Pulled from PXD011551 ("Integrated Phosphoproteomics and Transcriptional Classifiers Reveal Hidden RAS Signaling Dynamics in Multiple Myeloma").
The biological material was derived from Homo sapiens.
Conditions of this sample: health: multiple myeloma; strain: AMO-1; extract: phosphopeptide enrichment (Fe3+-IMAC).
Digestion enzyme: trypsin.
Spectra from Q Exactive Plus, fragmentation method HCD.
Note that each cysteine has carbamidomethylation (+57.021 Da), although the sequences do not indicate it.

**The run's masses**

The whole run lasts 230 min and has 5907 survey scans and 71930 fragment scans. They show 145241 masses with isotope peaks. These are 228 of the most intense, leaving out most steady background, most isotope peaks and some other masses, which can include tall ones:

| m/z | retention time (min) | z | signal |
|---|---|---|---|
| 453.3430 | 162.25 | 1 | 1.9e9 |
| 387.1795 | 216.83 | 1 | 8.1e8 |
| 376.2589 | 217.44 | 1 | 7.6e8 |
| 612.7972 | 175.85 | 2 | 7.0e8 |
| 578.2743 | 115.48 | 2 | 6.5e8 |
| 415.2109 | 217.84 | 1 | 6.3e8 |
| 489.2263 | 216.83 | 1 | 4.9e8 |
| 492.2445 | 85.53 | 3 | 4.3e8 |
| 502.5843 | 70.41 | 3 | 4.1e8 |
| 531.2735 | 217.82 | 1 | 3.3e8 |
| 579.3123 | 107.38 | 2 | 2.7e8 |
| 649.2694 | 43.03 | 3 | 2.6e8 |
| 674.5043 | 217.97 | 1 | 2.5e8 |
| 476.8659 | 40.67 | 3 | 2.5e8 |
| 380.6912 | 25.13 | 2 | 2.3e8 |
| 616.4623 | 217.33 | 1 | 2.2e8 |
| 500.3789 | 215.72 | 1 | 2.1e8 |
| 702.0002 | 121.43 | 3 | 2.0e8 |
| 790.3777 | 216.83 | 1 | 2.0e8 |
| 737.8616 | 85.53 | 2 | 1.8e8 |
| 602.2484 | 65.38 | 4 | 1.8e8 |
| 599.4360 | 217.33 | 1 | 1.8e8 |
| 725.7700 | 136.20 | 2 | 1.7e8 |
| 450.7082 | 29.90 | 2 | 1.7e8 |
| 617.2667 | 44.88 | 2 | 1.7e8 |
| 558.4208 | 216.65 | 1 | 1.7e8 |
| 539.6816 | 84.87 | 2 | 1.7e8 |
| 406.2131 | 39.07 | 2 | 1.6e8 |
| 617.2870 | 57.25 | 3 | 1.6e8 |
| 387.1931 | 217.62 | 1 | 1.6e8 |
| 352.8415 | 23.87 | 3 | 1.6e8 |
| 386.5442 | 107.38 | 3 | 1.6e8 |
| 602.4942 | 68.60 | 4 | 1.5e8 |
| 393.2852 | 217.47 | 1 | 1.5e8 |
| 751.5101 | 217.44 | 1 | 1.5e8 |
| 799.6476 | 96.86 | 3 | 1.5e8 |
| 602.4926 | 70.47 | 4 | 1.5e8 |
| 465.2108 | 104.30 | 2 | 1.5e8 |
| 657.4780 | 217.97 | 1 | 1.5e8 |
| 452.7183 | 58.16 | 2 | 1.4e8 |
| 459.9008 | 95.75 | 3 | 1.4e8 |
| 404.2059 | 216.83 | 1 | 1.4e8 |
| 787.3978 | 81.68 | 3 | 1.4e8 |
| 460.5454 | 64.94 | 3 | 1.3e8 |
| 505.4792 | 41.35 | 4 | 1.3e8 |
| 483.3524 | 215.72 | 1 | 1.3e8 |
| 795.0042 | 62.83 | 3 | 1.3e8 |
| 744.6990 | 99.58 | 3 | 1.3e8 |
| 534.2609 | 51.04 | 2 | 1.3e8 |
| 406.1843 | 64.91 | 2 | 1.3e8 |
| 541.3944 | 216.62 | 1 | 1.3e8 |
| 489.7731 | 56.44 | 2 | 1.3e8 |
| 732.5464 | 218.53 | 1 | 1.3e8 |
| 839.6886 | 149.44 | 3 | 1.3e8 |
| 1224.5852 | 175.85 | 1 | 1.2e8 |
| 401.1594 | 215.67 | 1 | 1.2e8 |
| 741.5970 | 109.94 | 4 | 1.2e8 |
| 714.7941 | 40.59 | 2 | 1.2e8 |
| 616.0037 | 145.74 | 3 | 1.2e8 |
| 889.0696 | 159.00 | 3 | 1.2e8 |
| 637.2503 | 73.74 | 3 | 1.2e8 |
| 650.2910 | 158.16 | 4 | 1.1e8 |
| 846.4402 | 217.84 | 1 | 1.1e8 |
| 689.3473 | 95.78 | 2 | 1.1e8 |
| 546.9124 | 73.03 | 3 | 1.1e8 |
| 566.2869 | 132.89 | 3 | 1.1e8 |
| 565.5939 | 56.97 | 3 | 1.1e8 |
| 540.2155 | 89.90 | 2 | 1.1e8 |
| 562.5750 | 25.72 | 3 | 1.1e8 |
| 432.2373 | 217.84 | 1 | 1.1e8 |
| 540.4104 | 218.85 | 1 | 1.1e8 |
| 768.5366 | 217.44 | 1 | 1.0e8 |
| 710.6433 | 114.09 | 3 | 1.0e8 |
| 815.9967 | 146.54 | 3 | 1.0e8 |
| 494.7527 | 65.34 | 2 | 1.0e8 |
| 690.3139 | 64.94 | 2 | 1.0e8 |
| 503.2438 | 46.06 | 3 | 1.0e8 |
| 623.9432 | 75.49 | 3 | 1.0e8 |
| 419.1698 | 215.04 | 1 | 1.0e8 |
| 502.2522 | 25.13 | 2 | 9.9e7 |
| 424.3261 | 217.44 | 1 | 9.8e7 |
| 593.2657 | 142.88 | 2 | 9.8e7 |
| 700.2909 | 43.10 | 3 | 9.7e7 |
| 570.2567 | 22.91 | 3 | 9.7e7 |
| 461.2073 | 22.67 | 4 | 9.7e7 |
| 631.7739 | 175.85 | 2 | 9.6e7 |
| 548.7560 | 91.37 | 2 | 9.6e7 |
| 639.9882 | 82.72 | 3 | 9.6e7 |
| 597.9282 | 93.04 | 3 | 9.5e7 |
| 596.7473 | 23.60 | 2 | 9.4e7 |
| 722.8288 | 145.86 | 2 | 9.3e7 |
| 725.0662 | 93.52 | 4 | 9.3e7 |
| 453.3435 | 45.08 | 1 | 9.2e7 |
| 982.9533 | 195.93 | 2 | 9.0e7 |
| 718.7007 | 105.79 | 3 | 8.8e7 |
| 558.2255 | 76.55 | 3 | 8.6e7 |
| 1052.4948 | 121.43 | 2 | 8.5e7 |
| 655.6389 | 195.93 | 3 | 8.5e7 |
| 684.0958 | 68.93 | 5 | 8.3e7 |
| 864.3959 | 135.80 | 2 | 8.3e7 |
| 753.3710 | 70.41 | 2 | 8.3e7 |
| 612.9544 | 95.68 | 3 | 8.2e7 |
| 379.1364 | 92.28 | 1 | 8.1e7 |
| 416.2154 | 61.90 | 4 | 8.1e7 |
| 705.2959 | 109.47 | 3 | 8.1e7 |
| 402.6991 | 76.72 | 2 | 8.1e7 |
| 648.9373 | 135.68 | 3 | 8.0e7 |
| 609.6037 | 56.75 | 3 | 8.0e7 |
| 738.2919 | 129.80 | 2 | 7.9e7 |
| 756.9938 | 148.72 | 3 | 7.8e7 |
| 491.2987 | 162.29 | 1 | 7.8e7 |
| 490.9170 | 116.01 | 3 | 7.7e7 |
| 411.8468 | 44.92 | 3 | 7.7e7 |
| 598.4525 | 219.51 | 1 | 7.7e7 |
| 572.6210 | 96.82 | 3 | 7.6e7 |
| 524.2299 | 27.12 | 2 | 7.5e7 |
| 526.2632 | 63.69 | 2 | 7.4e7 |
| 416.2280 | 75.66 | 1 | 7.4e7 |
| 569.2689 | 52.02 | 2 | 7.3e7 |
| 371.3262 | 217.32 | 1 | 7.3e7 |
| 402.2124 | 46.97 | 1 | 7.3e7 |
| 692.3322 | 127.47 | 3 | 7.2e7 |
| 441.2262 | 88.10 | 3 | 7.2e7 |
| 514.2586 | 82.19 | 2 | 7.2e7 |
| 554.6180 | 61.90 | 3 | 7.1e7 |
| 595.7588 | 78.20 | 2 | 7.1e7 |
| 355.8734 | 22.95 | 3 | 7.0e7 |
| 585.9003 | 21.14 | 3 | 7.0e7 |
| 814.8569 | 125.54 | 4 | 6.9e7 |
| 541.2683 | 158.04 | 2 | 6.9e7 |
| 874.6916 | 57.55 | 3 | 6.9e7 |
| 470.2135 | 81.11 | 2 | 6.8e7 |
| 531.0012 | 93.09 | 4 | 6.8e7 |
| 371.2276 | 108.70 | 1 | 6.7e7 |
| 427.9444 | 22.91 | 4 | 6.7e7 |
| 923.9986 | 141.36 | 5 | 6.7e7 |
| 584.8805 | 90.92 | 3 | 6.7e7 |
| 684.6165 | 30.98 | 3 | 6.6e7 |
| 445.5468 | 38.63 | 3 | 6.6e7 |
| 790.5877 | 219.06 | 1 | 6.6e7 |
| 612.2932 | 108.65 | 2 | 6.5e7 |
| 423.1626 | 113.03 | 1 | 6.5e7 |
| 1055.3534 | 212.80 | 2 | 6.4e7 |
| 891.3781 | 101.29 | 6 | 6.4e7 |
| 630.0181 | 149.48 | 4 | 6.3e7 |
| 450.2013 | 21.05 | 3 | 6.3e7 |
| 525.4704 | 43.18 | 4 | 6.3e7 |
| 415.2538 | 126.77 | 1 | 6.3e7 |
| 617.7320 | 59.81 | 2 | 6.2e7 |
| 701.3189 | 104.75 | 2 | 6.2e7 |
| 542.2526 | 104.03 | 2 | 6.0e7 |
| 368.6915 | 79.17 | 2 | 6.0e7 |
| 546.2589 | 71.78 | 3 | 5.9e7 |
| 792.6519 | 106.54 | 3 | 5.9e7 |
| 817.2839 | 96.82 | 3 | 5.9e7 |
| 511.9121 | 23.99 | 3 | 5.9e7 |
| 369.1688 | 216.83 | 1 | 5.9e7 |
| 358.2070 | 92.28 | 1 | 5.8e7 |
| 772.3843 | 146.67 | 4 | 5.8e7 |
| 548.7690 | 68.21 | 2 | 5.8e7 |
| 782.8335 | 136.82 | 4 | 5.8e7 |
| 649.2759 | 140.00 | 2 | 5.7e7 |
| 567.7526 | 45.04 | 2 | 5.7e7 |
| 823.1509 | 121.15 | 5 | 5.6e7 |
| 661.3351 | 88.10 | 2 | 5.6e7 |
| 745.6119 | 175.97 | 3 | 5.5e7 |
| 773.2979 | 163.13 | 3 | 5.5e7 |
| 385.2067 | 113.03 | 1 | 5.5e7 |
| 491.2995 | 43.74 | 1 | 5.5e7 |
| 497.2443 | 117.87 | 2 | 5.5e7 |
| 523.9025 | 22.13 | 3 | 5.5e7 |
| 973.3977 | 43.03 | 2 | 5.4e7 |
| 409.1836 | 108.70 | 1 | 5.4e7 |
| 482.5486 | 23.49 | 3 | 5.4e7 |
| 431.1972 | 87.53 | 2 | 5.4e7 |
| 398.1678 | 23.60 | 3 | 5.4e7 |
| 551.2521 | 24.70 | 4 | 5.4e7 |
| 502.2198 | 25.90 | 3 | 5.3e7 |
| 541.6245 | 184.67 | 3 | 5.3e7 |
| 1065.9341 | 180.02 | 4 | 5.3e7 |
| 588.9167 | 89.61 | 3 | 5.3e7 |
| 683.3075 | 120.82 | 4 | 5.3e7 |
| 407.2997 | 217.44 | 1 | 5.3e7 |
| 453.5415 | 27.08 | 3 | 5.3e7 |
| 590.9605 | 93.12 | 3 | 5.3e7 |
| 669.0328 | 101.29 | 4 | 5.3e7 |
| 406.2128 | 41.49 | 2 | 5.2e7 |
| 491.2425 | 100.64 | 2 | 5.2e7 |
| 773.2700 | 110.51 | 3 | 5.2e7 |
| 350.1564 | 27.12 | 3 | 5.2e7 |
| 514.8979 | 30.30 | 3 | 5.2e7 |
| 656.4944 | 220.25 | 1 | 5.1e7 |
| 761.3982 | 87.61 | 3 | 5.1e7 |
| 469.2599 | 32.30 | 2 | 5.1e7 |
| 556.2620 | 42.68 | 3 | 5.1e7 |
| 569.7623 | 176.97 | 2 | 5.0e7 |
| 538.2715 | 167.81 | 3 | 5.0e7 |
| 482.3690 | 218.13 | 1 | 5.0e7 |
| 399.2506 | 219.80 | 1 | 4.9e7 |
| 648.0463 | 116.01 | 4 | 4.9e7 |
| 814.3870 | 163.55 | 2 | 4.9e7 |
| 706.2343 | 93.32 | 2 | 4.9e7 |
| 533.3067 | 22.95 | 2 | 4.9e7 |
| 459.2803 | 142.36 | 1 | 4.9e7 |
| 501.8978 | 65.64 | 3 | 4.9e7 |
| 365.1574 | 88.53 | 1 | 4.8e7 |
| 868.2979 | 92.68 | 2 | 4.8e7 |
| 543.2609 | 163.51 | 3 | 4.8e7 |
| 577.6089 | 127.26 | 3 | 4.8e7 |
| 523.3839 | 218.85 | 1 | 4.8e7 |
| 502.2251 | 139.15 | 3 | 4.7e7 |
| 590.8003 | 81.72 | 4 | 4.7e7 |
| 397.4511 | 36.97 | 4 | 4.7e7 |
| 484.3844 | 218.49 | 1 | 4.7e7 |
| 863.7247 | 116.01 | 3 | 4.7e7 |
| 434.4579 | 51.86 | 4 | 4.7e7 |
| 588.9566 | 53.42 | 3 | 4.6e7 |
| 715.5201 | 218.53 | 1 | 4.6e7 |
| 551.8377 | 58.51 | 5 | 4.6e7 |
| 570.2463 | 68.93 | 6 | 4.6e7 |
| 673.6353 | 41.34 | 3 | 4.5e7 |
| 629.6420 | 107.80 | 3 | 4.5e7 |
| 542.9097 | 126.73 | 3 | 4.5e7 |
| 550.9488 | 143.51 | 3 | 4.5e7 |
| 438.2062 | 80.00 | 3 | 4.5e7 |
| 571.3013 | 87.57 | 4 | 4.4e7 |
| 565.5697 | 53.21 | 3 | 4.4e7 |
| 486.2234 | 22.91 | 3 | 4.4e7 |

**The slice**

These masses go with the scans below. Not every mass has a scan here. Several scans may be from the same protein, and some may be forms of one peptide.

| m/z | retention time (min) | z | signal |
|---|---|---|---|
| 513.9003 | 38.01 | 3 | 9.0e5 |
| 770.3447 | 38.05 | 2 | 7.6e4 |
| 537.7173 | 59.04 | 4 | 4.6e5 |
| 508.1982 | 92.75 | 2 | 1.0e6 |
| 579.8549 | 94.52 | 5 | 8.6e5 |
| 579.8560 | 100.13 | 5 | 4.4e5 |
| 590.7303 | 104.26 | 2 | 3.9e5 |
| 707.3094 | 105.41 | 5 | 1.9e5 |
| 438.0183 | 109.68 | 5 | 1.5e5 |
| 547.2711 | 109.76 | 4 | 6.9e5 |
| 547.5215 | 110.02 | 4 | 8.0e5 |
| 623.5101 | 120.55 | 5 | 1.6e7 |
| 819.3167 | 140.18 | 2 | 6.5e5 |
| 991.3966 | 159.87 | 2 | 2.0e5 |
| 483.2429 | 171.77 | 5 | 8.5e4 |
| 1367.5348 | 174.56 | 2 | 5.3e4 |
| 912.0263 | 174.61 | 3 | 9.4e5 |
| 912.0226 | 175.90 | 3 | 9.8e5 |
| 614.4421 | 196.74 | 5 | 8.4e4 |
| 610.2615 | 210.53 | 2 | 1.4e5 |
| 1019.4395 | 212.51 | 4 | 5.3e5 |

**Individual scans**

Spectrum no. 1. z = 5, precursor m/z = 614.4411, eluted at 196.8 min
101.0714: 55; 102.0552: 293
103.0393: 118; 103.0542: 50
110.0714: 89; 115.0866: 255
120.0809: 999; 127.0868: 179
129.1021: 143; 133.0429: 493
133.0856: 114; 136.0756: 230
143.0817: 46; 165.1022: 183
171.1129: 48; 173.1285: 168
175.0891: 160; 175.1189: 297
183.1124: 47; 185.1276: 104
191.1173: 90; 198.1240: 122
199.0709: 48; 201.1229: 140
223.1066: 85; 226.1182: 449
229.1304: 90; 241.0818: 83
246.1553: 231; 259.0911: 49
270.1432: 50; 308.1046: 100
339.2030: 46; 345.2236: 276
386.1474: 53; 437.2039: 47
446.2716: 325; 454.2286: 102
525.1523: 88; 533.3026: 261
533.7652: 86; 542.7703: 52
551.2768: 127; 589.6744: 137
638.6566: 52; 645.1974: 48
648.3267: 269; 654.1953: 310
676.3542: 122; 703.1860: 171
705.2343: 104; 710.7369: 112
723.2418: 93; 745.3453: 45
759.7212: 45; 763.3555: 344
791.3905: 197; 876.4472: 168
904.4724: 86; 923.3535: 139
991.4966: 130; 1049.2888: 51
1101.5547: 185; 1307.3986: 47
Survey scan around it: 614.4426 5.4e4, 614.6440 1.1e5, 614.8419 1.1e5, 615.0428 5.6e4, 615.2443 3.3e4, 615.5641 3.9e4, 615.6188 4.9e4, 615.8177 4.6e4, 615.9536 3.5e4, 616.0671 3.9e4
Annotated peaks: 101.0714: imm. Q; 102.0552: imm. E; 110.0714: imm. H; 115.0866: AA-CO internal; 120.0809: imm. F; 133.0429: imm. C(cam); 143.0817: AA internal; 171.1129: VA internal; 173.1285: TV-CO internal; 175.0891: a2; 175.1189: y1; 183.1124: TV-H2O internal; 185.1276: LA internal; 198.1240: PQ-CO internal; 201.1229: TV internal; 226.1182: PQ internal; 229.1304: y2-NH3; 241.0818: EE-H2O internal; 246.1553: y2; 259.0911: EE internal; 308.1046: FC internal; 339.2030: PQL internal; 345.2236: y3; 386.1474: CPQ internal; 446.2716: y4; 454.2286: PQLD internal; 525.1523: b9-H3PO4++; 533.3026: y5; 542.7703: y10-NH3++; 551.2768: y10++; 589.6744: b10-H3PO4++; 638.6566: b10++; 648.3267: y6; 654.1953: b11-H3PO4++; 703.1860: b11++; 710.7369: b12-H3PO4++; 745.3453: y7-H2O; 759.7212: b12++; 763.3555: y7; 876.4472: y8; 1049.2888: b9-H3PO4; 1101.5547: y10; 1307.3986: b11-H3PO4
Best match: AMDNHS[Phospho]DS[Phospho]EEELAAFCPQLDDSTVAR
How sure: 0.99
Lower-ranked matches: -
Protein: Reticulophagy regulator 3 (RETREG3, Q86VR2)

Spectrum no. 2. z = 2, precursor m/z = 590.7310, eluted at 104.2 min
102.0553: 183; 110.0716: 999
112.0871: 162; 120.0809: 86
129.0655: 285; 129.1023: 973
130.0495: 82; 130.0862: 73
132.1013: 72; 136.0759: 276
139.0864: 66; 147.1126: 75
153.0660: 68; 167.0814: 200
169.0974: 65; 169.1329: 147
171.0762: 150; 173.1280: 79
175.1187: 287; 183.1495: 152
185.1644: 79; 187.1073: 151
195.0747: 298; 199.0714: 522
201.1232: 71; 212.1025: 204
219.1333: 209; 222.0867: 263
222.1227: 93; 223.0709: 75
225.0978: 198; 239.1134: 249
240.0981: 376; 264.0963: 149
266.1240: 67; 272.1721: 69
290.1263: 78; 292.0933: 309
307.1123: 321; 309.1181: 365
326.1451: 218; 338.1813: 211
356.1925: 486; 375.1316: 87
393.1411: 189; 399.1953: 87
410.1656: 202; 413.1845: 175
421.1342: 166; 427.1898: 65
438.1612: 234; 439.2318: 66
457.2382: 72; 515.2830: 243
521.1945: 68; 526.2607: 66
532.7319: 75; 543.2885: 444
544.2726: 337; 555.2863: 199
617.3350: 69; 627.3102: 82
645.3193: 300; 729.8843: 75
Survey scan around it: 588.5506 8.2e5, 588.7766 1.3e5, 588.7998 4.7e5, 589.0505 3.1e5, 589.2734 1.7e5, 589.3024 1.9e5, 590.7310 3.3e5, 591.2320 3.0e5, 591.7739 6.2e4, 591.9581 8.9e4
Annotated peaks: 102.0553: imm. E; 110.0716: imm. H; 132.1013: y1; 201.1232: y2-H2O; 212.1025: a2; 219.1333: y2; 222.0867: b2-H2O; 223.0709: b2-NH3; 240.0981: b2; 309.1181: b3-H3PO4; 326.1451: STH internal; 338.1813: y3-H2O; 356.1925: y3; 427.1898: TSTH internal; 438.1612: b4-H3PO4; 439.2318: y4-H2O; 457.2382: y4; 526.2607: y5-H2O; 544.2726: y5; 627.3102: y6-H2O; 645.3193: y6
Best match: [Gln->pyro-Glu]-QQS[Phospho]ETSTHSI
How sure: 0.99
Lower-ranked matches: -
Protein: Ras GTPase-activating protein 3 (RASA3, Q14644)

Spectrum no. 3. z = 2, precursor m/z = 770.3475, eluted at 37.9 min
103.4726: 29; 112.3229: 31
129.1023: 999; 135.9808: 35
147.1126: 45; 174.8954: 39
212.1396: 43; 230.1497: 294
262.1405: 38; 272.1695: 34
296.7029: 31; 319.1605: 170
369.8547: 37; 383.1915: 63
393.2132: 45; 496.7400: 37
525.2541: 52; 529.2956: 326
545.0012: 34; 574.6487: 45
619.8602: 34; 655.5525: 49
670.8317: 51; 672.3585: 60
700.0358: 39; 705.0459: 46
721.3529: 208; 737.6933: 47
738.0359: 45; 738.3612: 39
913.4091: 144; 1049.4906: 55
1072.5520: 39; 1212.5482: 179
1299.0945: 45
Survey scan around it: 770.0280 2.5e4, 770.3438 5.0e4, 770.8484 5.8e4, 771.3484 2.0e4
Annotated peaks: 129.1023: y1-H2O; 147.1126: y1; 212.1396: b2-H2O; 230.1497: b2; 262.1405: y2; 319.1605: y3; 383.1915: PIGD internal; 393.2132: b3; 496.7400: y9-H3PO4++; 525.2541: y10-H3PO4++; 529.2956: y5; 670.8317: y12-H3PO4++; 721.3529: precursor-H3PO4++; 913.4091: b8-H3PO4; 1049.4906: y10-H3PO4
Best match: TKYGS[Phospho]QEHPIGDK
How sure: 0.99
Lower-ranked matches: -
Protein: Ras GTPase-activating protein 3 (RASA3, Q14644)

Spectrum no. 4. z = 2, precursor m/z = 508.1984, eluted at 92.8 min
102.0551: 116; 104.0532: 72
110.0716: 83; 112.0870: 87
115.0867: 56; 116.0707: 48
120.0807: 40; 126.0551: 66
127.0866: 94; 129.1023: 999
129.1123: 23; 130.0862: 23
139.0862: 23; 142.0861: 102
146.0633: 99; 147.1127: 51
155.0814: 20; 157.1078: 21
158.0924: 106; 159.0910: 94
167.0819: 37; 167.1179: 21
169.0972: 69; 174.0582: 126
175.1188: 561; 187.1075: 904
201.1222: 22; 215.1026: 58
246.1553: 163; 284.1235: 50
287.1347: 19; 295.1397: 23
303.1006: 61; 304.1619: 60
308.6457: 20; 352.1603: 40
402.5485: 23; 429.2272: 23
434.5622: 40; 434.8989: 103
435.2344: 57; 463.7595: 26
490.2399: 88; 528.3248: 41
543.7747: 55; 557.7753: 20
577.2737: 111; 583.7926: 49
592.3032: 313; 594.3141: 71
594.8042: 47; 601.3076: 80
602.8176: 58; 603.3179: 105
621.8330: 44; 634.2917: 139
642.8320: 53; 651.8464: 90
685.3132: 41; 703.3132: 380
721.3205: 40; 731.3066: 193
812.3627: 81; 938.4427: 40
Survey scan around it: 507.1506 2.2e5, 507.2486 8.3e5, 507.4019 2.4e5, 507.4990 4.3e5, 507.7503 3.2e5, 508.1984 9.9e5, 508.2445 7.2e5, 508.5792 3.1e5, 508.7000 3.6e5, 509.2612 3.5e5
Annotated peaks: 102.0551: imm. E; 112.0870: imm. R-NH3; 129.1123: imm. R; 157.1078: y1-H2O; 158.0924: y1-NH3; 159.0910: imm. W; 175.1188: y1; 187.1075: a2; 215.1026: b2; 284.1235: b3-H3PO4; 287.1347: y2-NH3; 304.1619: y2; 308.6457: y5-H2O++; 352.1603: y6-H3PO4++; 490.2399: y3; 577.2737: y4; 634.2917: y5; 703.3132: y6-H3PO4
Best match: DVS[Phospho]GSWER
How sure: 0.99
Lower-ranked matches: -
Protein: Reticulophagy regulator 3 (RETREG3, Q86VR2)

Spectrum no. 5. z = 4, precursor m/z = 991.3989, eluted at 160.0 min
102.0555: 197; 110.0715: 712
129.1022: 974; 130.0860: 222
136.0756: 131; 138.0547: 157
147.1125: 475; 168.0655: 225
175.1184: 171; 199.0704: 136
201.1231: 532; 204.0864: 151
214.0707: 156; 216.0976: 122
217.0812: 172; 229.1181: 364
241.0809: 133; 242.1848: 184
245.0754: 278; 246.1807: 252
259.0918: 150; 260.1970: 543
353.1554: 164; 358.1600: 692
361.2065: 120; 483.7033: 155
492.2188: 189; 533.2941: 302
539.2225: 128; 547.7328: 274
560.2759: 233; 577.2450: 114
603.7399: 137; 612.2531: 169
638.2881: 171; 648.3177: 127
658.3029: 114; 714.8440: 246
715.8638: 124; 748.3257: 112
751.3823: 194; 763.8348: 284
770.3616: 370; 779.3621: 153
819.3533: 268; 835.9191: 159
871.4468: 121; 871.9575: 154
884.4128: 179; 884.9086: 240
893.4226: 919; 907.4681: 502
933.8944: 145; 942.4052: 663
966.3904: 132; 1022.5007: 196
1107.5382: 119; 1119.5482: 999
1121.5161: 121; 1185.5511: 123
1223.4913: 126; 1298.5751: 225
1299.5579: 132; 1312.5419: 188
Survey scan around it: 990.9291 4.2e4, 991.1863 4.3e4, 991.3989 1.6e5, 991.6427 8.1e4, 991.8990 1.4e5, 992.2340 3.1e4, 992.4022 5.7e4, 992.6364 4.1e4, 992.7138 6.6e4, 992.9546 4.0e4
Annotated peaks: 102.0555: imm. E; 110.0715: imm. H; 136.0756: imm. Y; 175.1184: y1; 199.0704: b2-NH3; 216.0976: b2; 353.1554: b3; 483.7033: b9++; 539.2225: b10-NH3++; 547.7328: b10++; 560.2759: y11++; 577.2450: b5; 603.7399: b11-NH3++; 612.2531: b11++; 638.2881: y6; 751.3823: y7; 907.4681: y9; 966.3904: b9; 1022.5007: y10; 1119.5482: y11; 1223.4913: b11
Best match: SQHHSSTSNQET[Phospho]SDSEMEMEAEHYPN[Deamidated]GVLGSMSTR at M+1
How sure: 0.90
Lower-ranked matches: -
Protein: Ran-binding protein 10 (RANBP10, Q6VN20)

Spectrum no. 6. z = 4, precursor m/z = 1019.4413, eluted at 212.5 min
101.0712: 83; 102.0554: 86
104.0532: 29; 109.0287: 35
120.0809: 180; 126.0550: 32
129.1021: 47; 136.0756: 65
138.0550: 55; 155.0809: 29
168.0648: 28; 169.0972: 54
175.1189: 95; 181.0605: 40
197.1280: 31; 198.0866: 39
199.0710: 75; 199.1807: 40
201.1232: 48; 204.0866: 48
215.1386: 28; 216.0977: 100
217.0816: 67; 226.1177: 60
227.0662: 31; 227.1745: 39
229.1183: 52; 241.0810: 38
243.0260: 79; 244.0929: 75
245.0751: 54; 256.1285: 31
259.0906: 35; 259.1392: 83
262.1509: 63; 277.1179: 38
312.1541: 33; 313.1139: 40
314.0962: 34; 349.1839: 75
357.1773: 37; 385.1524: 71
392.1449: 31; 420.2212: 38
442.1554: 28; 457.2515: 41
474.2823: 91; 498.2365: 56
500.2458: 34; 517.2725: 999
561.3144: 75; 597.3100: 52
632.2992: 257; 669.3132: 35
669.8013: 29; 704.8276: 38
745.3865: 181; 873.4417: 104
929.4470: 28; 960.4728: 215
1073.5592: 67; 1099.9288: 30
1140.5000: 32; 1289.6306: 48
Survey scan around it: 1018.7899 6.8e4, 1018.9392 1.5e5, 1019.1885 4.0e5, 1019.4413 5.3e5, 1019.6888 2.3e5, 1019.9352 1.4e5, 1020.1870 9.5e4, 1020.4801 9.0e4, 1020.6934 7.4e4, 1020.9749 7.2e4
Annotated peaks: 101.0712: imm. Q; 102.0554: imm. E; 120.0809: imm. F; 169.0972: PA internal; 175.1189: y1; 198.0866: QS-H2O internal; 199.0710: SE-H2O internal; 199.1807: LL-CO internal; 201.1232: LS internal; 216.0977: QS internal; 217.0816: SE internal; 227.1745: LL internal; 229.1183: DL internal; 244.0929: DQ internal; 256.1285: PAS internal; 259.1392: y5++; 262.1509: y2; 277.1179: FE internal; 349.1839: y3; 357.1773: LDQ internal; 392.1449: DFE internal; 420.2212: y4; 457.2515: b4-NH3; 474.2823: b4; 500.2458: y5-NH3; 517.2725: y5; 561.3144: b5; 632.2992: y6; 745.3865: y7; 873.4417: y8; 929.4470: b9-H3PO4; 960.4728: y9; 1073.5592: y10; 1140.5000: b10; 1289.6306: y12
Best match: GFLRSPS[Phospho]SDLDT[Phospho]DAEGDDFELLDQSELSQLDPASSR at M+2
How sure: 0.35
Lower-ranked matches: GFLRSPSS[Phospho]DLDT[Phospho]DAEGDDFELLDQSELSQLDPASSR at M+2 [0.30]; GFLRS[Phospho]PSSDLDT[Phospho]DAEGDDFELLDQSELSQLDPASSR at M+2 [0.10]; none of these [0.25]
Protein: Reticulophagy regulator 3 (RETREG3, Q86VR2), if the peptide is right

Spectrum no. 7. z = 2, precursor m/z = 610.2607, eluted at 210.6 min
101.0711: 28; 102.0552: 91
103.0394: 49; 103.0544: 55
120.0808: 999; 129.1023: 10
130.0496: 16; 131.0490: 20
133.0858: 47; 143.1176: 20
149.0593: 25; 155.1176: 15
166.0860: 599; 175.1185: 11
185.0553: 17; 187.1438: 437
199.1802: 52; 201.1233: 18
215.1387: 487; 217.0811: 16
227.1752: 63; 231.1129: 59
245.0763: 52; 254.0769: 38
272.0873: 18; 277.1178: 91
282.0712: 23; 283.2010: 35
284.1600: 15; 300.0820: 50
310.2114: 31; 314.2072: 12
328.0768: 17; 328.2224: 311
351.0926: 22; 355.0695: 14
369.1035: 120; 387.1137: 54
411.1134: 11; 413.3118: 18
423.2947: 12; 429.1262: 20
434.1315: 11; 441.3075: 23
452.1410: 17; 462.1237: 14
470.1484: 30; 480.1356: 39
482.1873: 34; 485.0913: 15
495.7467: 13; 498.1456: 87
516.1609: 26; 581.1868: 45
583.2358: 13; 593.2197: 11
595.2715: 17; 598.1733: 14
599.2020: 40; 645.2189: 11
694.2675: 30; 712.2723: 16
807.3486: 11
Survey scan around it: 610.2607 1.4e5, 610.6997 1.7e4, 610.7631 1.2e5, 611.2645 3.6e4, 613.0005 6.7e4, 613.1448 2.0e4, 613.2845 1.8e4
Annotated peaks: 102.0552: imm. E; 120.0808: imm. F; 166.0860: y1; 187.1438: a2; 199.1802: LL-CO internal; 215.1387: b2; 217.0811: DE-CO internal; 227.1752: LL internal; 245.0763: DE internal; 277.1178: y2-H2O; 310.2114: b3-H2O; 328.2224: b3; 413.3118: a4; 423.2947: b4-H2O; 441.3075: b4; 485.0913: S[Phospho]SDD internal
Best match: TLLLS[Phospho]SDDEF
How sure: 0.50
Lower-ranked matches: TLLLSS[Phospho]DDEF [0.40]
Protein: Transmembrane protein 184B (TMEM184B, Q9Y519)

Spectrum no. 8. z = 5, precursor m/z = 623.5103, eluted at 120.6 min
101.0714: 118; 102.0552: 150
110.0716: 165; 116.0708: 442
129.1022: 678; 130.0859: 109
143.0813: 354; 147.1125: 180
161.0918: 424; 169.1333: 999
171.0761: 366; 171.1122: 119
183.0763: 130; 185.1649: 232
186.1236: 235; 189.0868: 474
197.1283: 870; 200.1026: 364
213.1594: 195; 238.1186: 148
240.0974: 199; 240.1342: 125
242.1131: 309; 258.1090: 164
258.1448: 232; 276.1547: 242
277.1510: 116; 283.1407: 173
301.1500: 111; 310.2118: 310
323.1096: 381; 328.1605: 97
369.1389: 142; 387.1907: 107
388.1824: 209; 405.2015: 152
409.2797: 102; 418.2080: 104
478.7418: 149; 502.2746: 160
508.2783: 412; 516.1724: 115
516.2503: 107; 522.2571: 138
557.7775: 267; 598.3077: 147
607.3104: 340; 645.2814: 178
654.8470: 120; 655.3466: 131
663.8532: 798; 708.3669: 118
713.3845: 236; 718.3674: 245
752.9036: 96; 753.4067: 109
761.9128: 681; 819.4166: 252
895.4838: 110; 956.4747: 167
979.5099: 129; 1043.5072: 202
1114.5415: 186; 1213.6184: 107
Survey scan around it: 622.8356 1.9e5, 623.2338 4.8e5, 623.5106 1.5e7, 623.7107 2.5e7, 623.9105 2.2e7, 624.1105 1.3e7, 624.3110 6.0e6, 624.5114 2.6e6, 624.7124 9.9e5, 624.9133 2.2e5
Annotated peaks: 101.0714: imm. Q; 102.0552: imm. E; 110.0716: imm. H; 129.1022: y1-H2O; 130.0859: y1-NH3; 147.1125: y1; 161.0918: a2; 169.1333: PV-CO internal; 171.0761: b2-H2O; 171.1122: VA internal; 185.1649: VI-CO internal; 186.1236: GK internal; 189.0868: b2; 197.1283: PV internal; 200.1026: AQ internal; 213.1594: VI internal; 240.0974: QE-H2O internal; 242.1131: b3-H2O; 258.1090: QE internal; 258.1448: y2-H2O; 276.1547: y2; 283.1407: TAQ-H2O internal; 301.1500: TAQ internal; 310.2118: PVI internal; 328.1605: AQQ internal; 387.1907: y3-H2O; 388.1824: b4; 405.2015: y3; 409.2797: PVIV internal; 478.7418: y8++; 508.2783: y14+++; 522.2571: y9++; 557.7775: y10++; 598.3077: y11-H2O++; 607.3104: y11++; 645.2814: b6; 654.8470: y12-H2O++; 655.3466: y12-NH3++; 663.8532: y12++; 713.3845: y13++; 718.3674: y6; 752.9036: y14-H2O++; 753.4067: y14-NH3++; 761.9128: y14++; 819.4166: y7; 895.4838: y17-H3PO4++; 956.4747: y8; 979.5099: y19-H3PO4++; 1043.5072: y9; 1114.5415: y10; 1213.6184: y11
Best match: STAQQELDGKPAS[Phospho]PTPVIVASHTANKEEK
How sure: 0.80
Lower-ranked matches: STAQQELDGKPASPT[Phospho]PVIVASHTANKEEK [0.20]
Protein: Coatomer subunit beta' (COPB2, P35606)

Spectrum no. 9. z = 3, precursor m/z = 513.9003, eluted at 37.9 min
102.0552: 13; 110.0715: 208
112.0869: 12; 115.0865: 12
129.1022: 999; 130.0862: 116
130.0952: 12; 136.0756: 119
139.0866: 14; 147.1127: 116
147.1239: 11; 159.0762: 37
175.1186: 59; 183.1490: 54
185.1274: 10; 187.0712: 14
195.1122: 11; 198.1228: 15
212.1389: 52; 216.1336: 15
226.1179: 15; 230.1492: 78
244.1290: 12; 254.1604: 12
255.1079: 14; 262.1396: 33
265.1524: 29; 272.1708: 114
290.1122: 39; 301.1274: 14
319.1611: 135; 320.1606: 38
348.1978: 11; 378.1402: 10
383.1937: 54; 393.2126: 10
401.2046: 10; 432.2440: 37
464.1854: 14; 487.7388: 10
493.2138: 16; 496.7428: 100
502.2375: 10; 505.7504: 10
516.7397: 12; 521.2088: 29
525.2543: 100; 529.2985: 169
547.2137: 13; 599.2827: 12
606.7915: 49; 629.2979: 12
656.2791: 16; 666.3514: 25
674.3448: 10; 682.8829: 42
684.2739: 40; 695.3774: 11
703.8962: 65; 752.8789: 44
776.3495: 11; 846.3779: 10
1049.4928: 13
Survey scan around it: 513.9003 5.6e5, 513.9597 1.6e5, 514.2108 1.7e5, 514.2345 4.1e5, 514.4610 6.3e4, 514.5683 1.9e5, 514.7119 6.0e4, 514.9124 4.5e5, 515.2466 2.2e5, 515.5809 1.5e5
The same neutral mass as scan 3, in a different charge state and at about the same time. Recurring here: scan 3's b2, b3, y1, y2, y3 and y5.
Annotated peaks: 102.0552: imm. E; 110.0715: imm. H; 129.1022: y1-H2O; 130.0862: y1-NH3; 136.0756: imm. Y; 147.1127: y1; 212.1389: b2-H2O; 230.1492: b2; 244.1290: y2-H2O; 262.1396: y2; 265.1524: y5++; 319.1611: y3; 383.1937: PIGD internal; 393.2126: b3; 432.2440: y4; 496.7428: y9-H3PO4++; 525.2543: y10-H3PO4++; 529.2985: y5; 606.7915: y11-H3PO4++; 666.3514: y6; 776.3495: b7-H3PO4; 1049.4928: y10-H3PO4
Best match: TKYGS[Phospho]QEHPIGDK
How sure: 0.99
Lower-ranked matches: -
Protein: Ras GTPase-activating protein 3 (RASA3, Q14644)

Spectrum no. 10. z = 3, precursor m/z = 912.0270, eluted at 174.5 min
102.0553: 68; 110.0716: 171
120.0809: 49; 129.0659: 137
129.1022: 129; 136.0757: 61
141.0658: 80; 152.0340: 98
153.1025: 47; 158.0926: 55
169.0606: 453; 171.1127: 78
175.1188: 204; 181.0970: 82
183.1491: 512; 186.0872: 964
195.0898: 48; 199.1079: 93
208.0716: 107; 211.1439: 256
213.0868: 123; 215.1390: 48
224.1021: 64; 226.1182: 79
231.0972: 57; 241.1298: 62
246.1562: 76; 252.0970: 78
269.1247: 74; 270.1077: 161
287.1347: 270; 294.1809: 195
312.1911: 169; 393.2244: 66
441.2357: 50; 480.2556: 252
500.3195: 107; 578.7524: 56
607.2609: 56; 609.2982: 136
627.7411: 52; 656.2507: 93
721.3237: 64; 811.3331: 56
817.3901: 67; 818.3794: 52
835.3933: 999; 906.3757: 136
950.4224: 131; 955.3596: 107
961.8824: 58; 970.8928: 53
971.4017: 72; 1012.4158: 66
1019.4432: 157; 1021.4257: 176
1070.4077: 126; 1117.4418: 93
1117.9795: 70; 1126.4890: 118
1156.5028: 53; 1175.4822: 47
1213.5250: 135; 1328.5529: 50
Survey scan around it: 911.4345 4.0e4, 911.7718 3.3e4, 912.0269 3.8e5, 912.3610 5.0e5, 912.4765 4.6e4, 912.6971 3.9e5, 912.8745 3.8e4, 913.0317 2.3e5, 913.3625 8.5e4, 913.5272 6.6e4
Annotated peaks: 102.0553: imm. E; 110.0716: imm. H; 120.0809: imm. F; 158.0926: a2; 169.0606: b2-NH3; 171.1127: TP-CO internal; 175.1188: y1; 181.0970: TP-H2O internal; 183.1491: PL-CO internal; 186.0872: b2; 199.1079: TP internal; 211.1439: PL internal; 213.0868: DP internal; 215.1390: LT internal; 231.0972: TE internal; 246.1562: y2; 269.1247: b3-H2O; 270.1077: b3-NH3; 287.1347: b3; 294.1809: TPL-H2O internal; 312.1911: TPL internal; 393.2244: y3; 441.2357: PLTE internal; 480.2556: y4; 578.7524: y10-H3PO4++; 607.2609: y11-H3PO4++; 609.2982: y5; 627.7411: y10++; 656.2507: y11++; 817.3901: y7-H2O; 835.3933: y7; 950.4224: y8; 955.3596: y17-H3PO4++; 1019.4432: y9-H3PO4; 1070.4077: y19-H3PO4++; 1156.5028: y10-H3PO4; 1175.4822: y21-H3PO4++; 1213.5250: y11-H3PO4; 1328.5529: y12-H3PO4
Best match: GQTPLTEGS[Phospho]EDLDGHS[Phospho]DPEESFAR
How sure: 0.90
Lower-ranked matches: GQTPLT[Phospho]EGSEDLDGHS[Phospho]DPEESFAR [0.10]
Protein: Reticulophagy regulator 3 (RETREG3, Q86VR2)

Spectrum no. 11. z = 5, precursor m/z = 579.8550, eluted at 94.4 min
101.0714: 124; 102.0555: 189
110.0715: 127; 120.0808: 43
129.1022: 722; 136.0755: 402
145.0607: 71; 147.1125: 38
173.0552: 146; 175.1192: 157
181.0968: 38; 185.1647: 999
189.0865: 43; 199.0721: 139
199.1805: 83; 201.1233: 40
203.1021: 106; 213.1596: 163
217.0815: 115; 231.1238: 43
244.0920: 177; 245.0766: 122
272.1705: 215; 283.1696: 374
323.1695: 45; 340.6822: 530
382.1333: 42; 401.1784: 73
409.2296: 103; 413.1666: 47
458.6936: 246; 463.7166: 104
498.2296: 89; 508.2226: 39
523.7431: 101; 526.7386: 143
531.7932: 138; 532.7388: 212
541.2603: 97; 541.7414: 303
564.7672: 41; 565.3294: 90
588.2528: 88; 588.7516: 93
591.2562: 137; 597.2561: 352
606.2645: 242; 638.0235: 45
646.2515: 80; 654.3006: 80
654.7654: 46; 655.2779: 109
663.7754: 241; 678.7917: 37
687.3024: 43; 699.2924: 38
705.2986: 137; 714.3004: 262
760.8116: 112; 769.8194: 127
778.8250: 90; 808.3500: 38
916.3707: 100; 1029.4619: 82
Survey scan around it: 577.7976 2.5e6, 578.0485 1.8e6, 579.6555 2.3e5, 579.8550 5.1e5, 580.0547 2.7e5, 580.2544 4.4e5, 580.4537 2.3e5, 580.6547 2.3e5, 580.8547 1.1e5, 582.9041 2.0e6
Annotated peaks: 101.0714: imm. Q; 102.0555: imm. E; 110.0715: imm. H; 136.0755: imm. Y; 145.0607: N[Deamidated]G-CO internal; 173.0552: N[Deamidated]G internal; 175.1192: y1; 185.1647: a2; 189.0865: TD-CO internal; 199.0721: TD-H2O internal; 213.1596: b2; 217.0815: TD internal; 244.0920: N[Deamidated]GA internal; 245.0766: ED internal; 272.1705: y2; 283.1696: y4++; 340.6822: y5++; 382.1333: HED internal; 409.2296: y3; 463.7166: y7++; 498.2296: y8-H2O++; 541.7414: y9-H3PO4++; 564.7672: b10++; 565.3294: y4; 606.2645: y10-H3PO4++; 646.2515: y10-H2O++; 663.7754: y11-H3PO4++; 714.3004: y12-H3PO4++
Best match: IVN[Deamidated]GAYKHEDLQTDES[Phospho]SMDDRHPR at M+1
How sure: 0.85
Lower-ranked matches: none of these [0.15]
Protein: Ran-binding protein 10 (RANBP10, Q6VN20)

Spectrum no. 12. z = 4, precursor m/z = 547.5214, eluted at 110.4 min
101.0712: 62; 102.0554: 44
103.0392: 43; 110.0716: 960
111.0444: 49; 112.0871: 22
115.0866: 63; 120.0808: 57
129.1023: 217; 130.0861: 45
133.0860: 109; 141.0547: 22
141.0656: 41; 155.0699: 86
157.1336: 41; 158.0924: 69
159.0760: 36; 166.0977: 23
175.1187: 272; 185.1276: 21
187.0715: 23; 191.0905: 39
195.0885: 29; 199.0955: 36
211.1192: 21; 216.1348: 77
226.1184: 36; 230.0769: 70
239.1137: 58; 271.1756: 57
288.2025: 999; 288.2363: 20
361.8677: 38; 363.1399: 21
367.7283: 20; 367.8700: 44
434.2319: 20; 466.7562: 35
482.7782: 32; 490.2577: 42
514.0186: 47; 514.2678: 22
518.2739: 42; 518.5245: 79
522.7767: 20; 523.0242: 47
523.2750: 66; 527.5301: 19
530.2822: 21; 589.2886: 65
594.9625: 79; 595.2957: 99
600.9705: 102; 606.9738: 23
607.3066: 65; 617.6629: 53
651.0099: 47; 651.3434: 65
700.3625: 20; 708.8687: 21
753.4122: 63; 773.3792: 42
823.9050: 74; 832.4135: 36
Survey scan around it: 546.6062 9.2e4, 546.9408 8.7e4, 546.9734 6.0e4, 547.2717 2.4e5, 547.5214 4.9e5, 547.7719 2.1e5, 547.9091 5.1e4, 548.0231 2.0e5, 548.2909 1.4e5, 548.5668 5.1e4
Annotated peaks: 102.0554: imm. E; 110.0716: imm. H; 112.0871: imm. R-NH3; 158.0924: y1-NH3; 175.1187: y1; 211.1192: a2; 239.1137: b2; 271.1756: y2-NH3; 288.2025: y2; 367.8700: b9+++; 490.2577: y4; 522.7767: precursor-H3PO4++++; 523.0242: precursor-H3PO4++++ 13C; 523.2750: precursor-H3PO4++++ 13C2; 595.2957: b5; 606.9738: y14+++; 607.3066: b10-NH3++
Best match: HTEARPPRRES[Phospho]WISDIR at M+1
How sure: 0.75
Lower-ranked matches: HTEARPPRRESWIS[Phospho]DIR at M+1 [0.05]; none of these [0.20]
Protein: Coronin-7 (CORO7, P57737)

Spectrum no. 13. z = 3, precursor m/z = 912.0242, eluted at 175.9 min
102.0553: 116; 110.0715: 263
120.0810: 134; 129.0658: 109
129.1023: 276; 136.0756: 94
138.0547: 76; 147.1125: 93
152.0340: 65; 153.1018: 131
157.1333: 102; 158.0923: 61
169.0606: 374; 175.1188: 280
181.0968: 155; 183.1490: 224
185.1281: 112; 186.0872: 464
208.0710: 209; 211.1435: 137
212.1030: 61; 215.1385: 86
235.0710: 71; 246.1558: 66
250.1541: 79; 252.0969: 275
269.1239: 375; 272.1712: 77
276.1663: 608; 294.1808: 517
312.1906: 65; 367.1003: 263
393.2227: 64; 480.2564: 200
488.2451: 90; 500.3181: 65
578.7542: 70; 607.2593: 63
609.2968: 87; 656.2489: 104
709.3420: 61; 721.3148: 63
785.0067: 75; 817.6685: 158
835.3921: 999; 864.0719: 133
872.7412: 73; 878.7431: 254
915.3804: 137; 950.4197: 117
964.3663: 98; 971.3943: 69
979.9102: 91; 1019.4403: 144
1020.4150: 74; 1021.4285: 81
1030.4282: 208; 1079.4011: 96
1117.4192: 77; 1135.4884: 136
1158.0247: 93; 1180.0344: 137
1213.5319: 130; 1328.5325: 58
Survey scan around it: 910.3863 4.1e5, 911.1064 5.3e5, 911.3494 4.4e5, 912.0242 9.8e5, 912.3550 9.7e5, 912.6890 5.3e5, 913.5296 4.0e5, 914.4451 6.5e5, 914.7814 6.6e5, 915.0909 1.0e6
Same precursor as scan 10. A modification may sit on another residue here, which would move the fragments between the two sites. The peaks in common include scan 10's y1, y2, y3, y4, y5, y7, y8 and y11++.
Annotated peaks: 102.0553: imm. E; 110.0715: imm. H; 120.0810: imm. F; 158.0923: a2; 169.0606: b2-NH3; 175.1188: y1; 183.1490: PL-CO internal; 186.0872: b2; 211.1435: PL internal; 215.1385: LT internal; 246.1558: y2; 269.1239: b3-H3PO4; 294.1808: PLT-H2O internal; 312.1906: PLT internal; 367.1003: b3; 393.2227: y3; 480.2564: y4; 578.7542: y10-H3PO4++; 607.2593: y11-H3PO4++; 609.2968: y5; 656.2489: y11++; 709.3420: b7-H3PO4; 721.3148: y6-NH3; 835.3921: y7; 915.3804: y17-H3PO4++; 950.4197: y8; 964.3663: y17++; 979.9102: y18-H3PO4++; 1019.4403: y9-H3PO4; 1030.4282: y19-H3PO4++; 1079.4011: y19++; 1117.4192: y9; 1135.4884: y21-H3PO4++; 1213.5319: y11-H3PO4; 1328.5325: y12-H3PO4
Best match: GQT[Phospho]PLTEGSEDLDGHS[Phospho]DPEESFAR
How sure: 0.99
Lower-ranked matches: -
Protein: Reticulophagy regulator 3 (RETREG3, Q86VR2)

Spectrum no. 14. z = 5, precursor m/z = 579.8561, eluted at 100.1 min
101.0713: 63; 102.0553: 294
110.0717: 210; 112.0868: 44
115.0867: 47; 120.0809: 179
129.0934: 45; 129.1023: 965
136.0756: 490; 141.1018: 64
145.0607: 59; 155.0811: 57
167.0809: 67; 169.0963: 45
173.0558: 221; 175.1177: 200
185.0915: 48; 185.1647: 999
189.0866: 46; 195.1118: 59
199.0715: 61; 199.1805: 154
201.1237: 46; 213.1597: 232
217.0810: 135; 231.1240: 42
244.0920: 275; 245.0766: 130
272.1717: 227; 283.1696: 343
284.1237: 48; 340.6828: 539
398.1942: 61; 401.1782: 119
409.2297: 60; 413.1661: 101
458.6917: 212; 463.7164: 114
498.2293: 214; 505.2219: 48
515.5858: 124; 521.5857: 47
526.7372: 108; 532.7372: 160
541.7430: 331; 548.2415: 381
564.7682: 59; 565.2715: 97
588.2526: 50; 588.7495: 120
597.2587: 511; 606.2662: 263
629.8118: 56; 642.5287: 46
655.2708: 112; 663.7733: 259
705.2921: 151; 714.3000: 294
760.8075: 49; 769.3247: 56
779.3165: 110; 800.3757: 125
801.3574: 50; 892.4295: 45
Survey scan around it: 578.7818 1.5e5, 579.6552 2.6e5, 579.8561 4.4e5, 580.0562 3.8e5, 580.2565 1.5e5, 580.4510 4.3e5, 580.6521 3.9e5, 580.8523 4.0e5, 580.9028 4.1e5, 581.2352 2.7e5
Annotated peaks: 101.0713: imm. Q; 102.0553: imm. E; 110.0717: imm. H; 112.0868: imm. R-NH3; 136.0756: imm. Y; 175.1177: y1; 185.1647: a2; 189.0866: TD-CO internal; 199.0715: TD-H2O internal; 213.1597: b2; 217.0810: TD internal; 245.0766: ED internal; 272.1717: y2; 283.1696: y4++; 340.6828: y5++; 398.1942: y6++; 409.2297: y3; 463.7164: y7++; 498.2293: y8-H3PO4++; 541.7430: y9-H3PO4++; 606.2662: y10-H3PO4++; 663.7733: y11-H3PO4++; 714.3000: y12-H3PO4++
Best match: IVNGAYKHEDLQTDESS[Phospho]MDDRHPR at M+2
How sure: 0.80
Lower-ranked matches: IVNGAYKHEDLQTDES[Phospho]SMDDRHPR at M+2 [0.15]
Protein: Ran-binding protein 10 (RANBP10, Q6VN20)

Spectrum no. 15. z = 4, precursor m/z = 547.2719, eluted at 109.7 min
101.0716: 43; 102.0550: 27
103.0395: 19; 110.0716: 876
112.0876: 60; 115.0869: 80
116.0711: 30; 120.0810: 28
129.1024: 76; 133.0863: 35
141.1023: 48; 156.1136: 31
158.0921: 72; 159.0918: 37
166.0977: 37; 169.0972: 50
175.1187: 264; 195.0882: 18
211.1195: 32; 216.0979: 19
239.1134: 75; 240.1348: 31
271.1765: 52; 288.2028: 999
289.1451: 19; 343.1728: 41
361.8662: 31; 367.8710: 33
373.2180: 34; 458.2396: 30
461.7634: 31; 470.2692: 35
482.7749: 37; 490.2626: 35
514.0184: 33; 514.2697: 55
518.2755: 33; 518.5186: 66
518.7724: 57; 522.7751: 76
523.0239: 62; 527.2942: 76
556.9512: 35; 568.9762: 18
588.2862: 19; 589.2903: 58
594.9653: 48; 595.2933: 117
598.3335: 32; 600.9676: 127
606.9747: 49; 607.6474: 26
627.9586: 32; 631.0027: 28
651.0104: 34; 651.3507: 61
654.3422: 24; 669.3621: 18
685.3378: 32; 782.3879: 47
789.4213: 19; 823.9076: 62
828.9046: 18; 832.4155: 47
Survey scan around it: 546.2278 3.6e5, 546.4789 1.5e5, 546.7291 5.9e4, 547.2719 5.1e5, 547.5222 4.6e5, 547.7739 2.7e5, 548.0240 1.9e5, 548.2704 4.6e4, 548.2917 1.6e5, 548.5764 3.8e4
Annotated peaks: 102.0550: imm. E; 110.0716: imm. H; 112.0876: imm. R-NH3; 158.0921: y1-NH3; 159.0918: imm. W; 175.1187: y1; 211.1195: a2; 239.1134: b2; 271.1765: y2-NH3; 288.2028: y2; 289.1451: b5-H2O++; 367.8710: b9+++; 490.2626: y4; 522.7751: precursor-H3PO4++++; 523.0239: precursor-H3PO4++++ 13C; 595.2933: b5; 606.9747: y14+++; 789.4213: y6
Best match: HTEARPPRRES[Phospho]WISDIR
How sure: 0.90
Lower-ranked matches: -
Protein: Coronin-7 (CORO7, P57737)

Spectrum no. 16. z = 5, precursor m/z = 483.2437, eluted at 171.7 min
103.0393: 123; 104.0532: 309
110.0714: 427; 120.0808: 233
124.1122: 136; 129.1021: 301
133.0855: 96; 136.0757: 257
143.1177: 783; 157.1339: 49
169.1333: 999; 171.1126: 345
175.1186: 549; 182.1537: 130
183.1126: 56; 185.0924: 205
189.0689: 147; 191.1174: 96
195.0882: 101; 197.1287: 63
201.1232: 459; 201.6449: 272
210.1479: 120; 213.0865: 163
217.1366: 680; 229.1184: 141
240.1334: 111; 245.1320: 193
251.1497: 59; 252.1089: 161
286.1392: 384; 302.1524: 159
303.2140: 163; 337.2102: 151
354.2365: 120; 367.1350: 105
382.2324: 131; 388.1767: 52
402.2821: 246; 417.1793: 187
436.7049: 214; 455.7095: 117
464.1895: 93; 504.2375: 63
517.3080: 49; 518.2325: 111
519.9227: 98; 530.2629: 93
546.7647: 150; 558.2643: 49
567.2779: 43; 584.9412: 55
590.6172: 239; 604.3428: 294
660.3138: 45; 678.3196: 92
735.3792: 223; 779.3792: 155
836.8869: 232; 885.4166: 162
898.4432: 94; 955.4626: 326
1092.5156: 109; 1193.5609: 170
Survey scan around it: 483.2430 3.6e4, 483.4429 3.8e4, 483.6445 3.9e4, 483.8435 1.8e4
Annotated peaks: 104.0532: imm. M; 110.0714: imm. H; 136.0757: imm. Y; 143.1177: GL-CO internal; 171.1126: GL internal; 175.1186: y1; 185.0924: PD-CO internal; 189.0689: MG internal; 195.0882: GH internal; 201.1232: LD-CO internal; 201.6449: y3++; 213.0865: PD internal; 217.1366: a2; 229.1184: LD internal; 245.1320: b2; 251.1497: HL internal; 252.1089: GGH internal; 286.1392: GLD internal; 302.1524: b3; 303.2140: y2; 367.1350: DGGH internal; 402.2821: y3; 417.1793: MGLD internal; 464.1895: PDGGH internal; 517.3080: y4; 519.9227: y14+++; 530.2629: b5; 546.7647: y9++; 558.2643: y15+++; 590.6172: y16+++; 604.3428: y5; 735.3792: y6; 779.3792: y14++; 836.8869: y15++; 885.4166: y16++; 898.4432: y7; 955.4626: y8; 1092.5156: y9; 1193.5609: y10
Best match: IMGLDLPDGGHLTHGYMSDVKR
How sure: 0.99
Lower-ranked matches: -
Protein: Serine hydroxymethyltransferase, mitochondrial (SHMT2, P34897)

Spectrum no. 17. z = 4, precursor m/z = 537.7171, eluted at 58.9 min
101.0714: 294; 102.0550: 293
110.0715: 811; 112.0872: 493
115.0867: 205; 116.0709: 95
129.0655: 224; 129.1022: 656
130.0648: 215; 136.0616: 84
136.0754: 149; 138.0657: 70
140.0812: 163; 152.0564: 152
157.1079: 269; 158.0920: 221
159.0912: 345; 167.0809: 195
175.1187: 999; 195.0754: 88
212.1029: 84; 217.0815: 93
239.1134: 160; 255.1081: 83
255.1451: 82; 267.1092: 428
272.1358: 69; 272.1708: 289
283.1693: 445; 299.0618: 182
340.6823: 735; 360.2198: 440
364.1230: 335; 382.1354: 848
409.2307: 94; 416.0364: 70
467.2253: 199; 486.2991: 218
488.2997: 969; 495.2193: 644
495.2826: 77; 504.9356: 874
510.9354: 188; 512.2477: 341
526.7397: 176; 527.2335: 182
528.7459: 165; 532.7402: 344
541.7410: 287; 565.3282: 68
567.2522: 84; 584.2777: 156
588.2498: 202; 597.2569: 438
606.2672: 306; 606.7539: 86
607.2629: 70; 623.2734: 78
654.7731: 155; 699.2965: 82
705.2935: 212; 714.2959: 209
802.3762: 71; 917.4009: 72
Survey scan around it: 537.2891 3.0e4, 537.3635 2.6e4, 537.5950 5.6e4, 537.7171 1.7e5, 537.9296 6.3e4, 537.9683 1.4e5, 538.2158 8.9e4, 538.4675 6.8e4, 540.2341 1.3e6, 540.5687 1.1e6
Annotated peaks: 101.0714: imm. Q; 102.0550: imm. E; 110.0715: imm. H; 112.0872: imm. R-NH3; 157.1079: y1-H2O; 158.0920: y1-NH3; 175.1187: y1; 217.0815: TD internal; 239.1134: a2; 255.1451: y2-NH3; 267.1092: b2; 272.1358: DR internal; 272.1708: y2; 283.1693: y4++; 340.6823: y5++; 364.1230: b3-H2O; 382.1354: b3; 409.2307: y3; 467.2253: a4; 495.2193: b4; 541.7410: y9-H3PO4++; 565.3282: y4; 606.2672: y10-H3PO4++; 623.2734: b5; 714.2959: y12-H3PO4++
Best match: HEDLQTDES[Phospho]SMDDRHPR
How sure: 0.65
Lower-ranked matches: HEDLQTDESS[Phospho]MDDRHPR [0.35]
Protein: Ran-binding protein 10 (RANBP10, Q6VN20)

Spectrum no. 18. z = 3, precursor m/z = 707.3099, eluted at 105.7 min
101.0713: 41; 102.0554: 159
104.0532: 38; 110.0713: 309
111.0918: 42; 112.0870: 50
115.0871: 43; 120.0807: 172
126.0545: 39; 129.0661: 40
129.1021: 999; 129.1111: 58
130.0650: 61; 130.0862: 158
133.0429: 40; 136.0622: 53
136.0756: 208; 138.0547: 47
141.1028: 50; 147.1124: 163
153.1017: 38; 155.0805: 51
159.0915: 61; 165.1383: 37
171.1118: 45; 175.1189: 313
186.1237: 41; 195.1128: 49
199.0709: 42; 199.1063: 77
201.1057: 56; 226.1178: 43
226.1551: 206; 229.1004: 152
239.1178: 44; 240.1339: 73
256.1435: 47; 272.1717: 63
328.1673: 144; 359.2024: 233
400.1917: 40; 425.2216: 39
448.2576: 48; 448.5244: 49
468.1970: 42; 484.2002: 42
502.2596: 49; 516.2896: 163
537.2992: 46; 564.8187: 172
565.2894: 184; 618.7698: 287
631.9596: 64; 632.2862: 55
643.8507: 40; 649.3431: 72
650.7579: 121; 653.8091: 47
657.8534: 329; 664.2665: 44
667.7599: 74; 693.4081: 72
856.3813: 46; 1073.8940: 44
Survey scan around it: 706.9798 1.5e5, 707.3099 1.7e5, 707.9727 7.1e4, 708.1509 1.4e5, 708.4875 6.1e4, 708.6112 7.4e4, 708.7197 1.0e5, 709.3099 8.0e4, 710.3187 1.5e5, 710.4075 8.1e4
Annotated peaks: 104.0532: imm. M; 110.0713: imm. H; 112.0870: imm. R-NH3; 133.0429: imm. C(cam); 153.1017: b3-H2O++; 175.1189: y1; 226.1551: b2; 328.1673: PMV internal; 359.2024: y3; 425.2216: PPMV internal; 565.2894: y5-H3PO4; 618.7698: y11-H3PO4++; 667.7599: y11++
Best match: KPPMVMTPPTCTDHS[Phospho]PSR at M+1
How sure: 0.40
Lower-ranked matches: none of these [0.60]
Protein: SET-binding protein (SETBP1, Q9Y6X0), if the peptide is right

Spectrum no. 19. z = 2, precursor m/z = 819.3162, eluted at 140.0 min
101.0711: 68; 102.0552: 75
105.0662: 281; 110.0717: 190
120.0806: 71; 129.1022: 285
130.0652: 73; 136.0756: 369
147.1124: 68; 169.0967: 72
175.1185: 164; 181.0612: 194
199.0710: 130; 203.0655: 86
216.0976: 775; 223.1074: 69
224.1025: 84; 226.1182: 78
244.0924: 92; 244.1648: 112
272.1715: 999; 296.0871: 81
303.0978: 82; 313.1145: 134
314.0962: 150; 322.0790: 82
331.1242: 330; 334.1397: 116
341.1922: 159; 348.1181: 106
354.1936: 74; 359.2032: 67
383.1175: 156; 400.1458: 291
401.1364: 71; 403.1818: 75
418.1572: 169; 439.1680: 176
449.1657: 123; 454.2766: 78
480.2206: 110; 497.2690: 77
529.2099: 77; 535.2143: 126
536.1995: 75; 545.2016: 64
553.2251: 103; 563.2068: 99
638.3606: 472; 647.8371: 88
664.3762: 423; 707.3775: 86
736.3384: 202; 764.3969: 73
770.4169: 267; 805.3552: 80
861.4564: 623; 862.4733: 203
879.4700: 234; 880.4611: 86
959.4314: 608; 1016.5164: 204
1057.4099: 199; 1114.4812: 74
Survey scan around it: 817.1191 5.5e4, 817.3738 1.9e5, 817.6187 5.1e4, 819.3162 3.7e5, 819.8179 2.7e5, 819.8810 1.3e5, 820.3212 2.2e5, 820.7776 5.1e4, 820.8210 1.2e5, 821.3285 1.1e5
Annotated peaks: 101.0711: imm. Q; 136.0756: imm. Y; 175.1185: y1; 199.0710: b2-NH3; 203.0655: DS internal; 216.0976: b2; 244.0924: QD internal; 272.1715: y2; 313.1145: b3-H2O; 314.0962: b3-NH3; 322.0790: PGS[Phospho] internal; 331.1242: b3; 341.1922: y3-H3PO4; 400.1458: b4-H2O; 403.1818: y7-H3PO4++; 418.1572: b4; 439.1680: y3; 454.2766: y4-H3PO4; 480.2206: y9-H3PO4++; 529.2099: y9++; 563.2068: b5-H2O; 638.3606: y6-H3PO4; 736.3384: y6; 805.3552: y7-H3PO4; 959.4314: y9-H3PO4; 1057.4099: y9
Best match: SQDSYPGS[Phospho]PSLS[Phospho]PR
How sure: 0.98
Lower-ranked matches: -
Protein: Ran-binding protein 10 (RANBP10, Q6VN20)

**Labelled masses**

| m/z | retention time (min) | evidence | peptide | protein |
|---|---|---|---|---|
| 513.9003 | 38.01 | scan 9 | TKYGS[Phospho]QEHPIGDK | RASA3 |
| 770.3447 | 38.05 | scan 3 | TKYGS[Phospho]QEHPIGDK | RASA3 |
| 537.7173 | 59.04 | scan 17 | HEDLQTDES[Phospho]SMDDRHPR (site uncertain) | RANBP10 |
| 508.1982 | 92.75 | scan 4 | DVS[Phospho]GSWER | RETREG3 |
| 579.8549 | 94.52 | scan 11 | IVN[Deamidated]GAYKHEDLQTDES[Phospho]SMDDRHPR at M+1 | RANBP10 |
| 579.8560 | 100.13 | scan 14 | IVNGAYKHEDLQTDESS[Phospho]MDDRHPR at M+2 (site uncertain) | RANBP10 |
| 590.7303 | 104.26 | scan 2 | [Gln->pyro-Glu]-QQS[Phospho]ETSTHSI | RASA3 |
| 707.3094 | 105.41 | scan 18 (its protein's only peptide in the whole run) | KPPMVMTPPTCTDHS[Phospho]PSR at M+1 (only a guess) | SETBP1, if the peptide is right (rests on one peptide) |
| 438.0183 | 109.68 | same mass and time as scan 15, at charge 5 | HTEARPPRRES[Phospho]WISDIR | CORO7 |
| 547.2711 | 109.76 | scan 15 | HTEARPPRRES[Phospho]WISDIR | CORO7 |
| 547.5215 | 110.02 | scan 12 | HTEARPPRRES[Phospho]WISDIR at M+1 (site uncertain) | CORO7 |
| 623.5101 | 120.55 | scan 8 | STAQQELDGKPAS[Phospho]PTPVIVASHTANKEEK (site uncertain) | COPB2 |
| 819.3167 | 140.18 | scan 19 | SQDSYPGS[Phospho]PSLS[Phospho]PR | RANBP10 |
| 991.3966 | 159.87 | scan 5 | SQHHSSTSNQET[Phospho]SDSEMEMEAEHYPN[Deamidated]GVLGSMSTR at M+1 | RANBP10 |
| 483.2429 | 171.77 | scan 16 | IMGLDLPDGGHLTHGYMSDVKR | SHMT2 |
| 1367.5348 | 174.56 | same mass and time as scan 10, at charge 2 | GQTPLTEGS[Phospho]EDLDGHS[Phospho]DPEESFAR (site uncertain) | RETREG3 |
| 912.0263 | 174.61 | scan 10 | GQTPLTEGS[Phospho]EDLDGHS[Phospho]DPEESFAR (site uncertain) | RETREG3 |
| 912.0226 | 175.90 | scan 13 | GQT[Phospho]PLTEGSEDLDGHS[Phospho]DPEESFAR | RETREG3 |
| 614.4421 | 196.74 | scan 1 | AMDNHS[Phospho]DS[Phospho]EEELAAFCPQLDDSTVAR | RETREG3 |
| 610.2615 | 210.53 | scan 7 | TLLLS[Phospho]SDDEF (site uncertain) | TMEM184B |
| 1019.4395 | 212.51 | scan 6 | GFLRSPS[Phospho]SDLDT[Phospho]DAEGDDFELLDQSELSQLDPASSR at M+2 (only a guess) | RETREG3, if the peptide is right |

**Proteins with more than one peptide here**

- Scans 1, 4, 10 and 13: 3 peptides of Reticulophagy regulator 3 (RETREG3, Q86VR2). These scans cover residues 24-31, 253-278 and 305-328 of its 466 residues. Scan 6 may belong here too.
- Scans 2, 3 and 9: 2 peptides of Ras GTPase-activating protein 3 (RASA3, Q14644). These scans cover residues 805-817 and 825-834 of its 834 residues.
- Scans 5, 11, 14, 17 and 19: 4 peptides of Ran-binding protein 10 (RANBP10, Q6VN20). These scans cover residues 358-371 and 439-497 of its 620 residues.